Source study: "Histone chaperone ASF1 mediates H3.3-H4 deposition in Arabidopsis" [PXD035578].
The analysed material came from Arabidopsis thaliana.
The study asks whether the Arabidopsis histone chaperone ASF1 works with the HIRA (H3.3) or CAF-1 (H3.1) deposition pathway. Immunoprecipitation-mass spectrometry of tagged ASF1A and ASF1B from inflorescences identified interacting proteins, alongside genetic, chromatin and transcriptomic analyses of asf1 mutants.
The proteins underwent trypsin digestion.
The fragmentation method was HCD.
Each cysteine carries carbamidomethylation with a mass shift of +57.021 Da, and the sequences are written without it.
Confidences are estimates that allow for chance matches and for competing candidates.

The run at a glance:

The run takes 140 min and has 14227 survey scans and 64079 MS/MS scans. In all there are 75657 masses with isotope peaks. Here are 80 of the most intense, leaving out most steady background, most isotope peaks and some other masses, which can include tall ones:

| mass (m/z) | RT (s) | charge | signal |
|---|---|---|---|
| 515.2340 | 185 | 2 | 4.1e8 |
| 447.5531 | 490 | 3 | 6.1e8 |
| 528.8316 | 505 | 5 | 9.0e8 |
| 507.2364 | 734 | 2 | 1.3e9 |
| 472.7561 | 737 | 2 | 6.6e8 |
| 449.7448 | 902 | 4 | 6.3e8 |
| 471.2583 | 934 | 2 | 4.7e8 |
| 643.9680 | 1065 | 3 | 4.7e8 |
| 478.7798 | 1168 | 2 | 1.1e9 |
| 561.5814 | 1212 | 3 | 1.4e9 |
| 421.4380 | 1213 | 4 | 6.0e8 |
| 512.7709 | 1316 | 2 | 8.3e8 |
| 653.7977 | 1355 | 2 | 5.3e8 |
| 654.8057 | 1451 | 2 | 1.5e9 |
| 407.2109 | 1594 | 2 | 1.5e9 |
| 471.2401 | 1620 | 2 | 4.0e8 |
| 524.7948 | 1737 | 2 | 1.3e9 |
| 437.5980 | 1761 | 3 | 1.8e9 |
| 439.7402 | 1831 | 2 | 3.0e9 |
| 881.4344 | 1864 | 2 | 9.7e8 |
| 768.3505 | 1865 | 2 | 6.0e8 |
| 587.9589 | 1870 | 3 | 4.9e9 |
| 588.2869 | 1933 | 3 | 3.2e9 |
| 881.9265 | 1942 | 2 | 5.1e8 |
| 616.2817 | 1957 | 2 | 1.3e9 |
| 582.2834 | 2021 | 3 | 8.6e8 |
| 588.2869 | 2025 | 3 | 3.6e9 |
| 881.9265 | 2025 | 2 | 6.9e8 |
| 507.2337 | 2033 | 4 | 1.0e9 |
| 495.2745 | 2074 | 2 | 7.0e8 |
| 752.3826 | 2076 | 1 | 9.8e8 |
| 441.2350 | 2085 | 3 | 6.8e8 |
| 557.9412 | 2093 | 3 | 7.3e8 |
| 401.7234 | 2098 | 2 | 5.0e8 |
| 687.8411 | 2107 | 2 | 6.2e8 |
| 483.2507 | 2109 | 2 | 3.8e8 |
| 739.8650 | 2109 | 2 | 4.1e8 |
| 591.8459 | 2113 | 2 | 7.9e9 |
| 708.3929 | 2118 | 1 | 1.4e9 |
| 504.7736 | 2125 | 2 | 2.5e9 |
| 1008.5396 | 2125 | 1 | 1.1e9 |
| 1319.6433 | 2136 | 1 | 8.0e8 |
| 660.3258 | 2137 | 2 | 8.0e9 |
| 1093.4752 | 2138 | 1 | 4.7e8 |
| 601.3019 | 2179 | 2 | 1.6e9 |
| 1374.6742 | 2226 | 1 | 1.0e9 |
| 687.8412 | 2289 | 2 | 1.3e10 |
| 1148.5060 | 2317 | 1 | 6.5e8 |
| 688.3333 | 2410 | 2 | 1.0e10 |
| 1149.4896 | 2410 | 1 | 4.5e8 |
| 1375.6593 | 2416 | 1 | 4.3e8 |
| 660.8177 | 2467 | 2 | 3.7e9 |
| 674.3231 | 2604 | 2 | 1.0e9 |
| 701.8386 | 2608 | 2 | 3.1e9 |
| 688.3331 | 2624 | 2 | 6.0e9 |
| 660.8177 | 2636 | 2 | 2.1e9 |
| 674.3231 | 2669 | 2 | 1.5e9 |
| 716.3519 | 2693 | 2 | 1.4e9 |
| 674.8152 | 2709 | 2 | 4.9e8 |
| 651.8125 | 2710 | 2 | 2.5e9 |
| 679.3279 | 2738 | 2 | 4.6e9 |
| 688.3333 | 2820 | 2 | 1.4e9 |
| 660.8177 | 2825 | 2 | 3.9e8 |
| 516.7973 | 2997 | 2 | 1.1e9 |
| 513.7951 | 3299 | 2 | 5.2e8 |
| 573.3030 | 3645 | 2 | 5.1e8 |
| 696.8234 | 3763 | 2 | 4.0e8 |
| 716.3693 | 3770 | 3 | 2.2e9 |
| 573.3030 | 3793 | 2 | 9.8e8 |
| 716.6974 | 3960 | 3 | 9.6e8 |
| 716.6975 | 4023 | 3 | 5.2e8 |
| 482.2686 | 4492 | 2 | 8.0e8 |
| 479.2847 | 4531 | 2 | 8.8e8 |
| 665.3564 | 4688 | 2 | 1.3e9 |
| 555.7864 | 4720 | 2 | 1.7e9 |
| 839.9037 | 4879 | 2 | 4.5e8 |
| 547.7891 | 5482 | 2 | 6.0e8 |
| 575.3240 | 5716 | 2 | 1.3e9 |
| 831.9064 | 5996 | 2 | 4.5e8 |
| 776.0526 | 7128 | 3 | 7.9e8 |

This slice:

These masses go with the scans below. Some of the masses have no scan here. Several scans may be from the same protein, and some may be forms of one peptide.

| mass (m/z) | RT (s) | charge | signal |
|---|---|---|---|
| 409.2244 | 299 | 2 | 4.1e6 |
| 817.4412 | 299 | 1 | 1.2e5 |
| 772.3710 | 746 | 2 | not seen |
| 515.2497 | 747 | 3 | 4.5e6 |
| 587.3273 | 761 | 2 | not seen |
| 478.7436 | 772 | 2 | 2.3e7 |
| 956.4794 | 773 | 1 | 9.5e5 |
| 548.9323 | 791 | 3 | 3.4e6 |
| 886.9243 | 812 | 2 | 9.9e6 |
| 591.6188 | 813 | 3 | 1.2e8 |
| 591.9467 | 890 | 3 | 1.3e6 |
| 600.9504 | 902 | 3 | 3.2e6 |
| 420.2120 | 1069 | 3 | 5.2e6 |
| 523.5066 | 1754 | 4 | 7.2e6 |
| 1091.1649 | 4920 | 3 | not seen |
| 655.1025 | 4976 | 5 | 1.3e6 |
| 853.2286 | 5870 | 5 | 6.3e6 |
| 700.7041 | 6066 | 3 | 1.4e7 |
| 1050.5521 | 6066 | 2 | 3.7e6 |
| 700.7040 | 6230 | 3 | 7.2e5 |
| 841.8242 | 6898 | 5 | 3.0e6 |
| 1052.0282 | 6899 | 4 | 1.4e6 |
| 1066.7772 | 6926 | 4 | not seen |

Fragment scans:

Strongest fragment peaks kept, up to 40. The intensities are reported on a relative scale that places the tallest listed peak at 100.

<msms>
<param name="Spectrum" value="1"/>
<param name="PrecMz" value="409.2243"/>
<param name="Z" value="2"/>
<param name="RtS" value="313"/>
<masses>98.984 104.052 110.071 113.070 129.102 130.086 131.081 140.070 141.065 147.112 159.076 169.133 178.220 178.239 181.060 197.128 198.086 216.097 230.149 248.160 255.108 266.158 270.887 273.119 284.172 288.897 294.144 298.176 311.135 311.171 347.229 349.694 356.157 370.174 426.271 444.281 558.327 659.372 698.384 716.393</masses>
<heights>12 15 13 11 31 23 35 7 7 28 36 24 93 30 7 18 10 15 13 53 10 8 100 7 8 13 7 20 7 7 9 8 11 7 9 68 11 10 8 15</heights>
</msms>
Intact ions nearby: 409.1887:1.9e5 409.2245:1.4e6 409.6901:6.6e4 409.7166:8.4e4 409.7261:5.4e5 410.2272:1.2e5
Annotation: 147.112 is y1 | 248.160 is y2 | 347.229 is y3 | 444.281 is y4 | 558.327 is y5 | 659.372 is y6 | 716.393 is y7 | 159.076 is b2 | 129.102 is y1-H2O | 130.086 is y1-NH3 | 230.149 is y2-H2O | 426.271 is y4-H2O | 698.384 is y7-H2O | 349.694 is y7-H2O^2+ | 141.065 is b2-H2O | 356.157 is b4-H2O | 131.081 is a2 | 169.133 is internal PV-CO | 197.128 is internal PV | 198.086 is internal TN-H2O | 216.097 is internal TN | 255.108 is internal GTN-H2O | 273.119 is internal GTN | 298.176 is internal PVT | 311.171 is internal NPV | 370.174 is internal GTNP
Possible peptides:
* TGTNPVTK [firm]

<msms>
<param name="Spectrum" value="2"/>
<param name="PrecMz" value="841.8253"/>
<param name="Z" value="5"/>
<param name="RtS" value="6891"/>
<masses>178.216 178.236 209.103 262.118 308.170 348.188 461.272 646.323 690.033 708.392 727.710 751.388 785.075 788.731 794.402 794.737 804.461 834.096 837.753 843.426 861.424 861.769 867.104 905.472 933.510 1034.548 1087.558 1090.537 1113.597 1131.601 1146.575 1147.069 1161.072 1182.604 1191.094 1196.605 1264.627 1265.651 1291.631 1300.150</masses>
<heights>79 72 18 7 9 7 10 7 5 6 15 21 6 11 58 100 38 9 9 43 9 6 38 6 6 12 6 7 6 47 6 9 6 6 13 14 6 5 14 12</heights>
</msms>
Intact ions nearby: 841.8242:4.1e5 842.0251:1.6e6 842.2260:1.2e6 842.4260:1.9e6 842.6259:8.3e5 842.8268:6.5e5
Annotation: 348.188 is y4 | 461.272 is y5 | 804.461 is y8 | 933.510 is y9 | 1034.548 is y10 | 1131.601 is y11 | 1291.631 is y12 | 646.323 is y12^2+ | 209.103 is b2 | 308.170 is b3 | 708.392 is b14^2+ | 727.710 is b21^3+ | 751.388 is b22^3+ | 1191.094 is b23^2+ | 794.402 is b23^3+ | 1264.627 is b24^2+ | 843.426 is b24^3+ | 1300.150 is b25^2+ | 867.104 is b25^3+ | 1113.597 is y11-H2O | 794.737 is b23^3+ isotope
Possible peptides:
* HAVLGAANSRPDLILTGHQDNAEFALAMCPTEPFVLSGGK [good]

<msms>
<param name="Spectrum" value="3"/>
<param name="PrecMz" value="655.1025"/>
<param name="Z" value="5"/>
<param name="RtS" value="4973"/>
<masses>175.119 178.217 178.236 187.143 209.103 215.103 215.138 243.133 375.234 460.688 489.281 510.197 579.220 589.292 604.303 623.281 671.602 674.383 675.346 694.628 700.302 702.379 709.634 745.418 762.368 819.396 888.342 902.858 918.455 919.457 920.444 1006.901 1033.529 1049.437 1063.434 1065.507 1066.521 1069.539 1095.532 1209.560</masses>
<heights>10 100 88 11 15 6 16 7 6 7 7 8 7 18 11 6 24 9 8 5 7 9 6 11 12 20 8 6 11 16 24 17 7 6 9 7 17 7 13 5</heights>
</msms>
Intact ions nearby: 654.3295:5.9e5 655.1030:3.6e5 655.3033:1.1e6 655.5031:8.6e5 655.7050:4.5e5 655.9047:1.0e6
Annotation: 175.119 is y1 | 375.234 is y3 | 489.281 is y4 | 604.303 is y5 | 675.346 is y6 | 762.368 is y7 | 819.396 is y8 | 920.444 is y9 | 1033.529 is y10 | 919.457 is y17^2+ | 209.103 is b2 | 510.197 is b5 | 623.281 is b6 | 460.688 is b8^2+ | 1006.901 is b17^2+ | 671.602 is b17^3+ | 1063.434 is b18^2+
Possible peptides:
* AHDADLHCVDWNPHDDNLILTGSADNTVR [firm]

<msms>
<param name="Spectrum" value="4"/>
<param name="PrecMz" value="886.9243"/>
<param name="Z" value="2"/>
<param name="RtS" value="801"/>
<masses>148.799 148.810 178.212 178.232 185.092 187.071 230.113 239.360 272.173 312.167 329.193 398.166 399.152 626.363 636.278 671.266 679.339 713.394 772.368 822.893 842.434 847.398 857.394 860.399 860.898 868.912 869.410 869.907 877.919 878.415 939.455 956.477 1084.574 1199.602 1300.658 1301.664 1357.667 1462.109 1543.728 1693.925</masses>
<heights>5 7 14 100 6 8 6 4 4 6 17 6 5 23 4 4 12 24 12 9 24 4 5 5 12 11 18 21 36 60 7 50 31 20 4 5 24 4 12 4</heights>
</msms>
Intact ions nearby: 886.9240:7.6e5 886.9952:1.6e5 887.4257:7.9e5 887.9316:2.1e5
Annotation: 272.173 is y2 | 329.193 is y3 | 626.363 is y6 | 713.394 is y7 | 842.434 is y8 | 956.477 is y9 | 1084.574 is y10 | 1199.602 is y11 | 1300.658 is y12 | 1357.667 is y13 | 679.339 is y13^2+ | 1543.728 is y15 | 772.368 is y15^2+ | 822.893 is y16^2+ | 230.113 is b2 | 312.167 is y3-NH3 | 939.455 is y9-NH3 | 398.166 is b4-H2O | 399.152 is b4-NH3 | 671.266 is b7-H2O | 877.919 is precursor-H2O^2+ | 878.415 is precursor-NH3^2+ | 185.092 is internal SP | 187.071 is internal GE | 1301.664 is y12 isotope
Possible peptides:
* QTGEGTDKNESPTVGPR [firm]

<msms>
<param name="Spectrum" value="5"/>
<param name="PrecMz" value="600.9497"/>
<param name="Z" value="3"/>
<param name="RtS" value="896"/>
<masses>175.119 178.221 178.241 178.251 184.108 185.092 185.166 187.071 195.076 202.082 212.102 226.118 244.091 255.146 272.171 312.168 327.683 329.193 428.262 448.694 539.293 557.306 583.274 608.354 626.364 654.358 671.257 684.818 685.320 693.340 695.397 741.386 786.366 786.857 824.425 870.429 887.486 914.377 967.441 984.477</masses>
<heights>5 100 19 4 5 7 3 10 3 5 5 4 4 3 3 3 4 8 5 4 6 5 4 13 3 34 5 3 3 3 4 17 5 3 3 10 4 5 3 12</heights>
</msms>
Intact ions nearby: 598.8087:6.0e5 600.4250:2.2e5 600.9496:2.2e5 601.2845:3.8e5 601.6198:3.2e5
Compared with scan 4, this peptide measures about 27.99 Da heavier. The peaks in common include that scan's y2 and y3. Moved by the same mass, divided by the ion's charge: that scan's y6 to 654.358, y7 to 741.386, y8 to 870.429, y9 to 984.477, y13^2+ to 693.340.
Annotation: 175.119 is y1 | 272.171 is y2 | 329.193 is y3 | 428.262 is y4 | 557.306 is y5 | 654.358 is y6 | 327.683 is y6^2+ | 741.386 is y7 | 870.429 is y8 | 984.477 is y9 | 693.340 is y13^2+ | 786.366 is y15^2+ | 255.146 is y2-NH3 | 312.168 is y3-NH3 | 539.293 is y5-H2O | 967.441 is y9-NH3 | 684.818 is y13-NH3^2+ | 212.102 is b2-H2O | 671.257 is b7-H2O | 914.377 is b9-NH3 | 185.092 is internal SP | 187.071 is internal GE | 244.091 is internal NE | 685.320 is y13-NH3^2+ isotope
Possible peptides:
* QTGEGTDKNESPT[Formyl]VGPR [good]

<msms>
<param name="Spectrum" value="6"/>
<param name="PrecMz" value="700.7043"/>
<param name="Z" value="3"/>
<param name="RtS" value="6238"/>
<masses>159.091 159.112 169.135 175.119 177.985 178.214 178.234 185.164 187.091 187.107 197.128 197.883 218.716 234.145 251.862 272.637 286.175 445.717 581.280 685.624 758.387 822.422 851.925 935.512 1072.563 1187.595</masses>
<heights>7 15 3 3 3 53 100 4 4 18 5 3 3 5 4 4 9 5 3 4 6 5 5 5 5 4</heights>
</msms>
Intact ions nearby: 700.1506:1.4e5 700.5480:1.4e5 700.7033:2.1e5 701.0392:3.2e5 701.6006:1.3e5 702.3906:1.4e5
Annotation: 234.145 is y2 | 822.422 is y8 | 935.512 is y9 | 1072.563 is y10 | 1187.595 is y11 | 758.387 is y14^2+ | 187.107 is b2 | 286.175 is b3 | 159.112 is a2 | 159.091 is imm(W)
Possible peptides:
* SVVLWSIQDHITTIGTDSK [good]

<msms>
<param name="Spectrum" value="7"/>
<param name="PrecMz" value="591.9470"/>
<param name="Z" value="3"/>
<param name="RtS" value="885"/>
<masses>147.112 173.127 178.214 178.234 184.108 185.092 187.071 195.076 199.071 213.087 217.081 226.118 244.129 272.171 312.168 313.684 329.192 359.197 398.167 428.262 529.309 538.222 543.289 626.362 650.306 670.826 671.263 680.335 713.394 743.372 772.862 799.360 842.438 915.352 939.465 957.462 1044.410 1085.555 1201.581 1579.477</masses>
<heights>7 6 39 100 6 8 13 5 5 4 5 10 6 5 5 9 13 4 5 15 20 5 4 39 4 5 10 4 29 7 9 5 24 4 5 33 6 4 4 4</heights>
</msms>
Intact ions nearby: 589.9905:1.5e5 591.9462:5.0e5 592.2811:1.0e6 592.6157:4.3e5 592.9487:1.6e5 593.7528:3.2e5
Against scan 4, this peptide measures about 0.99 Da heavier. Recurring here: that scan's y2, y3, y6, y7 and y8. Shifted by that mass, divided by the ion's charge: scan 4's y9 to 957.462, y10 to 1085.555, y15^2+ to 772.862.
Annotation: 272.171 is y2 | 329.192 is y3 | 428.262 is y4 | 529.309 is y5 | 626.362 is y6 | 313.684 is y6^2+ | 713.394 is y7 | 842.438 is y8 | 957.462 is y9 | 1085.555 is y10 | 772.862 is y15^2+ | 312.168 is y3-NH3 | 670.826 is y13-H2O^2+ | 213.087 is b2-NH3 | 398.167 is b4-H2O | 671.263 is b7-H2O | 799.360 is b8-H2O | 1044.410 is b10-NH3 | 185.092 is internal SP | 187.071 is internal GE | 199.071 is internal TD-H2O | 217.081 is internal TD | 244.129 is internal DK
Possible peptides:
* QTGEGTDKN[Deamidated]ESPTVGPR [firm]

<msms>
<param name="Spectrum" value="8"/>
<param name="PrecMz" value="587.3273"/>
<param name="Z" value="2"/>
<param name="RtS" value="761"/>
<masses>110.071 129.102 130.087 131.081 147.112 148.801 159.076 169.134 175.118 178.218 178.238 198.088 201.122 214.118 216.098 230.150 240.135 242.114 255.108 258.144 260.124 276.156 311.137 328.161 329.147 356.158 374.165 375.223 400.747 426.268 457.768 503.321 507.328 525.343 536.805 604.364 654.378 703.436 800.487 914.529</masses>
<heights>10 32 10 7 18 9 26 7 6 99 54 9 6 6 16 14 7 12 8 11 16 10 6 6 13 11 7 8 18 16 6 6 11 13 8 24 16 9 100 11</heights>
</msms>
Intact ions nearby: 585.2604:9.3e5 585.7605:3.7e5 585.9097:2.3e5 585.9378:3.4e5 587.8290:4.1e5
Relative to scan 1, the neutral mass is about 356.21 Da heavier. Recurring here: scan 1's b2 and y1. Shifted by that mass: scan 1's y2 to 604.364 (y5 here), y3 to 703.436 (y6 here), y4 to 800.487 (y7 here), y5 to 914.529 (y8 here).
Annotation: 147.112 is y1 | 276.156 is y2 | 375.223 is y3 | 503.321 is y4 | 604.364 is y5 | 703.436 is y6 | 800.487 is y7 | 400.747 is y7^2+ | 914.529 is y8 | 457.768 is y8^2+ | 536.805 is y10^2+ | 159.076 is b2 | 260.124 is b3 | 374.165 is b4 | 129.102 is y1-H2O | 130.087 is y1-NH3 | 258.144 is y2-H2O | 242.114 is b3-H2O | 356.158 is b4-H2O | 131.081 is a2 | 198.088 is internal TN-H2O | 201.122 is internal VT | 216.098 is internal TN | 230.150 is internal TK | 426.268 is internal PVTK | 525.343 is internal PVTKV | 654.378 is internal PVTKVE
Possible peptides:
* TGTNPVTKVEK [firm]

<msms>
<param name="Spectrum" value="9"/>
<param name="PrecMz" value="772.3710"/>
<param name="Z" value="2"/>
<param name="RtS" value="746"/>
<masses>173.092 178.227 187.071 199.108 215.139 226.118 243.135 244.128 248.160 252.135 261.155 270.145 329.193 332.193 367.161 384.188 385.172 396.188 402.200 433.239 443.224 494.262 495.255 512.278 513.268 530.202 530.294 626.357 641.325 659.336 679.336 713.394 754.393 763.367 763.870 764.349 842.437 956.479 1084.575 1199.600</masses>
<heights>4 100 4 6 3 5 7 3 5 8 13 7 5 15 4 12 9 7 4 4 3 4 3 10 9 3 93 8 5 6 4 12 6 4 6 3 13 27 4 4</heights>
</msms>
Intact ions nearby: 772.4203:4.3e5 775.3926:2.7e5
Relative to scan 4, this peptide measures about 229.11 Da lighter. Shared peaks include that scan's y3, y6, y7, y8, y9, y10, y11 and y13^2+.
Annotation: 329.193 is y3 | 626.357 is y6 | 713.394 is y7 | 842.437 is y8 | 956.479 is y9 | 1084.575 is y10 | 1199.600 is y11 | 679.336 is y13^2+ | 187.071 is b2 | 512.278 is y5-NH3 | 763.367 is precursor-H2O^2+ | 402.200 is internal GTDK | 763.870 is precursor-H2O^2+ isotope
Possible peptides:
* GEGTDKNESPTVGPR [firm]

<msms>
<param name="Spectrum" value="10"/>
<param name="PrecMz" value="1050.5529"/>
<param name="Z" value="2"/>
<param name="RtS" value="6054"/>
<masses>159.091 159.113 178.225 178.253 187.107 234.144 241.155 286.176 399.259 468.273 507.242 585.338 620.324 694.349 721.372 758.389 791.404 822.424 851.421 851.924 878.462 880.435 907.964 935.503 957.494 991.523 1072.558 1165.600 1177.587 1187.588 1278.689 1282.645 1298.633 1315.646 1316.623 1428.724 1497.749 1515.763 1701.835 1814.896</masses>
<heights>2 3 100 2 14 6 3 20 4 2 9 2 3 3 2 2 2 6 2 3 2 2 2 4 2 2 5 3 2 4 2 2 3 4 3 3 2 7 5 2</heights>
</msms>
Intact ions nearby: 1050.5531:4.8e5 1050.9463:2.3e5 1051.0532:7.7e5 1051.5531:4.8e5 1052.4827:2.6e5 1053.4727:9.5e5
Same neutral mass as scan 6, at another charge, but 3 min earlier. Shared peaks include that scan's b2, b3, y2, y8, y9, y10, y11 and y14^2+.
Annotation: 234.144 is y2 | 507.242 is y5 | 620.324 is y6 | 721.372 is y7 | 822.424 is y8 | 935.503 is y9 | 1072.558 is y10 | 1187.588 is y11 | 1315.646 is y12 | 1428.724 is y13 | 1515.763 is y14 | 758.389 is y14^2+ | 1701.835 is y15 | 851.421 is y15^2+ | 907.964 is y16^2+ | 957.494 is y17^2+ | 187.107 is b2 | 286.176 is b3 | 399.259 is b4 | 585.338 is b5 | 1165.600 is b10 | 1278.689 is b11 | 1298.633 is y12-NH3 | 1497.749 is y14-H2O | 159.113 is a2 | 159.091 is imm(W) | 851.924 is y15^2+ isotope
Possible peptides:
* SVVLWSIQDHITTIGTDSK [firm]

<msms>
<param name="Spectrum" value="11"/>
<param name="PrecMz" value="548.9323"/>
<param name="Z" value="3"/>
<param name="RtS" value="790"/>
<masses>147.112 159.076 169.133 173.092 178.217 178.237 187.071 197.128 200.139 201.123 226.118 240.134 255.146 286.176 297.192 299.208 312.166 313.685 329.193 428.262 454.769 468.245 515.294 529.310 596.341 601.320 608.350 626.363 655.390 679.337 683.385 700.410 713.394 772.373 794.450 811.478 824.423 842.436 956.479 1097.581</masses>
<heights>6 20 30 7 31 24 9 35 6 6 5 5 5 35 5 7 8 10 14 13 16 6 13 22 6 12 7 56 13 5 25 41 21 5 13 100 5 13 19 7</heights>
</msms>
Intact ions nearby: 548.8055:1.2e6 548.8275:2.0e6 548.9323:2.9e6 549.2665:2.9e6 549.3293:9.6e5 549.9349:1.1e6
Relative to scan 9, this peptide measures about 101.05 Da heavier. Recurring here: scan 9's y3, y6, y7, y8, y9 and y13^2+.
Annotation: 329.193 is y3 | 428.262 is y4 | 529.310 is y5 | 626.363 is y6 | 313.685 is y6^2+ | 713.394 is y7 | 842.436 is y8 | 956.479 is y9 | 679.337 is y13^2+ | 772.373 is y15^2+ | 159.076 is b2 | 255.146 is y2-NH3 | 312.166 is y3-NH3 | 608.350 is y6-H2O | 824.423 is y8-H2O
Possible peptides:
* TGEGTDKNESPTVGPR [firm]

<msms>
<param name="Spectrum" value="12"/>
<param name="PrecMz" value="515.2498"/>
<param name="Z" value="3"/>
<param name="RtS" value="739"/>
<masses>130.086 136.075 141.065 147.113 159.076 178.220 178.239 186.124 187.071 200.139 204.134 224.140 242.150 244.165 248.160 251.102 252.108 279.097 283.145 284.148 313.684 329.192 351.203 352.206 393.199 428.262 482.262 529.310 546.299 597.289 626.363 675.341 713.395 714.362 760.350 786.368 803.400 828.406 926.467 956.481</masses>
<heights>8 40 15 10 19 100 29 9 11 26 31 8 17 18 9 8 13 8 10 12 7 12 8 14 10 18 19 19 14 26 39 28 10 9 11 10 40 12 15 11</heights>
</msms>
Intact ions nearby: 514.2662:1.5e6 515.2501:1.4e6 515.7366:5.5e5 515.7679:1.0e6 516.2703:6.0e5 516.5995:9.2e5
The same neutral mass as scan 9, in a different charge state and at about the same time. Recurring here: scan 9's b2, y3, y6, y7 and y9.
Annotation: 329.192 is y3 | 428.262 is y4 | 529.310 is y5 | 626.363 is y6 | 313.684 is y6^2+ | 713.395 is y7 | 956.481 is y9 | 187.071 is b2 | 159.076 is a2
Possible peptides:
* GEGTDKNESPTVGPR [firm]

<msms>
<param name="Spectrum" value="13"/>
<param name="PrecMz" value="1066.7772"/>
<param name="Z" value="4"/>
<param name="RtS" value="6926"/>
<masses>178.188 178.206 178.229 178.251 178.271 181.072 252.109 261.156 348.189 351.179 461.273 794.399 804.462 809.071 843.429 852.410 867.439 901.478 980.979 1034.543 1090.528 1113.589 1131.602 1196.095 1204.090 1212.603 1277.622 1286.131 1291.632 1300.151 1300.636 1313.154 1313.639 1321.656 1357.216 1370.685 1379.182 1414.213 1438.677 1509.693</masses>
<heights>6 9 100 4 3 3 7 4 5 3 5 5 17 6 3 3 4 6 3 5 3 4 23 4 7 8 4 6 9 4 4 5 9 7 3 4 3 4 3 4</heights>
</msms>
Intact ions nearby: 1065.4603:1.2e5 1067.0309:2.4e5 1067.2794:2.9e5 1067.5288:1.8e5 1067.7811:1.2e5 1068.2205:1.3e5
Annotation: 261.156 is y3 | 348.189 is y4 | 461.273 is y5 | 804.462 is y8 | 1034.543 is y10 | 1131.602 is y11 | 1291.632 is y12 | 1438.677 is y13 | 1509.693 is y14 | 181.072 is b1 | 252.109 is b2 | 351.179 is b3 | 1212.603 is b23^2+ | 1286.131 is b24^2+ | 1321.656 is b25^2+ | 1113.589 is y11-H2O | 1204.090 is b23-NH3^2+ | 1277.622 is b24-NH3^2+ | 1313.154 is b25-NH3^2+
Possible peptides:
* [Carbamyl]-HAVLGAANSRPDLILTGHQDNAEFALAM[Oxidation]CPTEPFVLSGGK [speculative]

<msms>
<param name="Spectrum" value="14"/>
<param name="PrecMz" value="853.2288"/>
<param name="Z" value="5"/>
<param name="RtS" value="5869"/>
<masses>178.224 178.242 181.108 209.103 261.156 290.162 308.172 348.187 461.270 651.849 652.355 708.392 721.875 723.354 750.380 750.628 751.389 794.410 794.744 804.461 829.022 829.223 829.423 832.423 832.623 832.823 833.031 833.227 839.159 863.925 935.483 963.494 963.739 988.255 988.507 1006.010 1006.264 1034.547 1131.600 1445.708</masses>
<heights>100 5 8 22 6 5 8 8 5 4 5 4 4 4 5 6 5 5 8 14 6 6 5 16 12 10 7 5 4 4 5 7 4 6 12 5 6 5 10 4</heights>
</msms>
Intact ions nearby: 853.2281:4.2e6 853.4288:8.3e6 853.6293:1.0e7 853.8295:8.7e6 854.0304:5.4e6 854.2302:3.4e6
Annotation: nothing assigned
Possible peptides: no reliable match

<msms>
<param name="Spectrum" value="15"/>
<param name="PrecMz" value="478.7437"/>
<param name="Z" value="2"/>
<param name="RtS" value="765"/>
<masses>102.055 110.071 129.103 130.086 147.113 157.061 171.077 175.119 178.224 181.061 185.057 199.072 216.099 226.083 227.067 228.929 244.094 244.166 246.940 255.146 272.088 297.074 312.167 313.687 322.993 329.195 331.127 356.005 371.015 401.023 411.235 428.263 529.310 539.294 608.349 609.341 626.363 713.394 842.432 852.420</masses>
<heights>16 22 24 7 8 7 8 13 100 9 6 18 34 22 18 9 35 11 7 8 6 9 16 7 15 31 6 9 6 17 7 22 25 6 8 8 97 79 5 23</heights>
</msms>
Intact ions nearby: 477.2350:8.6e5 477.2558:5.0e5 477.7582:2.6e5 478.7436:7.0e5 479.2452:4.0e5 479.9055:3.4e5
Relative to scan 9, the neutral mass is about 587.25 Da lighter. Shared peaks include scan 9's y3, y6, y7 and y8.
Annotation: 175.119 is y1 | 329.195 is y3 | 428.263 is y4 | 529.310 is y5 | 626.363 is y6 | 313.687 is y6^2+ | 713.394 is y7 | 842.432 is y8 | 244.094 is b2 | 331.127 is b3 | 255.146 is y2-NH3 | 312.167 is y3-NH3 | 411.235 is y4-NH3 | 608.349 is y6-H2O | 609.341 is y6-NH3 | 226.083 is b2-H2O | 227.067 is b2-NH3 | 216.099 is a2 | 102.055 is imm(E)
Possible peptides:
* NESPTVGPR [firm]

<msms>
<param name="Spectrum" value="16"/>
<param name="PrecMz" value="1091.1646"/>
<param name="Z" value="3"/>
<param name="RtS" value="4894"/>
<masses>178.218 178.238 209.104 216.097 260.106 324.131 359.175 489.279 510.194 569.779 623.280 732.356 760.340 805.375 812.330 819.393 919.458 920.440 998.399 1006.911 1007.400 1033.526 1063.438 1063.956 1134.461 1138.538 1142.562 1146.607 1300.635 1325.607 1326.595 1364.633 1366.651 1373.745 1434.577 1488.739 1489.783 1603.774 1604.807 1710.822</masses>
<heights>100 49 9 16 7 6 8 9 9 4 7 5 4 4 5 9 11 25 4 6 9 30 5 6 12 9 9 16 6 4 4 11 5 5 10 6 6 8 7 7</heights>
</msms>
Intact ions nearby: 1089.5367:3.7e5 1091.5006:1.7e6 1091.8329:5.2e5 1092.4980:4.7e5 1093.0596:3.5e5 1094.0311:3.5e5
The same neutral mass as scan 3, at another charge. The peaks in common include that scan's b6, b17^2+, b18^2+, y4, y8, y9, y10 and y17^2+.
Annotation: 489.279 is y4 | 819.393 is y8 | 920.440 is y9 | 1033.526 is y10 | 1146.607 is y11 | 1373.745 is y13 | 1488.739 is y14 | 1603.774 is y15 | 919.458 is y17^2+ | 209.104 is b2 | 324.131 is b3 | 510.194 is b5 | 623.280 is b6 | 760.340 is b7 | 1134.461 is b10 | 1434.577 is b12 | 1006.911 is b17^2+ | 1063.438 is b18^2+ | 998.399 is b17-NH3^2+ | 1325.607 is b24-H2O^2+ | 216.097 is internal NT | 260.106 is internal CV
Possible peptides:
* AHDADLHCVDWNPHDDNLILTGSADNTVR [firm]

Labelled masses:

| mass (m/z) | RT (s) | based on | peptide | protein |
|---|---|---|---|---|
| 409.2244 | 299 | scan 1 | TGTNPVTK | MSI4 |
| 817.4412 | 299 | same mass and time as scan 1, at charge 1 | TGTNPVTK | MSI4 |
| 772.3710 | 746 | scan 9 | GEGTDKNESPTVGPR | MSI4 |
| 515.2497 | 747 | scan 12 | GEGTDKNESPTVGPR | MSI4 |
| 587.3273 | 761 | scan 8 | TGTNPVTKVEK | MSI4 |
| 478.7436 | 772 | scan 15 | NESPTVGPR | MSI4 |
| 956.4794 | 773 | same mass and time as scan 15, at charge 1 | NESPTVGPR | MSI4 |
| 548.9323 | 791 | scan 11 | TGEGTDKNESPTVGPR | MSI4 |
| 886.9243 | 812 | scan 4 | QTGEGTDKNESPTVGPR | MSI4 |
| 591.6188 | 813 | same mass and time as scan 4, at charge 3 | QTGEGTDKNESPTVGPR | MSI4 |
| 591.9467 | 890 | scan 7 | QTGEGTDKN[Deamidated]ESPTVGPR | MSI4 |
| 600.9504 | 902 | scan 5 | QTGEGTDKNESPT[Formyl]VGPR | MSI4 |
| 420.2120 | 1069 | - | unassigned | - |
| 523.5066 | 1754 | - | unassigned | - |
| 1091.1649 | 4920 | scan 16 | AHDADLHCVDWNPHDDNLILTGSADNTVR | MSI4 |
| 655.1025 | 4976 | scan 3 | AHDADLHCVDWNPHDDNLILTGSADNTVR | MSI4 |
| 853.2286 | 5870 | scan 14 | unassigned | - |
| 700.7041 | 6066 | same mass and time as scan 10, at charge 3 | SVVLWSIQDHITTIGTDSK | MSI4 |
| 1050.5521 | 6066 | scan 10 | SVVLWSIQDHITTIGTDSK | MSI4 |
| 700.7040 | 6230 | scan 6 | SVVLWSIQDHITTIGTDSK | MSI4 |
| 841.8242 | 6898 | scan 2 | HAVLGAANSRPDLILTGHQDNAEFALAMCPTEPFVLSGGK | MSI4 |
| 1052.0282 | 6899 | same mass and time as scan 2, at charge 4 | HAVLGAANSRPDLILTGHQDNAEFALAMCPTEPFVLSGGK | MSI4 |
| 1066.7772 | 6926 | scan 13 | [Carbamyl]-HAVLGAANSRPDLILTGHQDNAEFALAM[Oxidation]CPTEPFVLSGGK (only a guess) | MSI4, if the peptide is right |

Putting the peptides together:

- Scans 1, 2, 3, 4, 5, 6, 7, 8, 9, 10, 11, 12, 15 and 16: 9 peptides of WD-40 repeat-containing protein MSI4 (MSI4, O22607). These scans cover residues 201-240, 243-261, 269-285 and 324-363 of its 507 residues. Scan 13 may belong here too.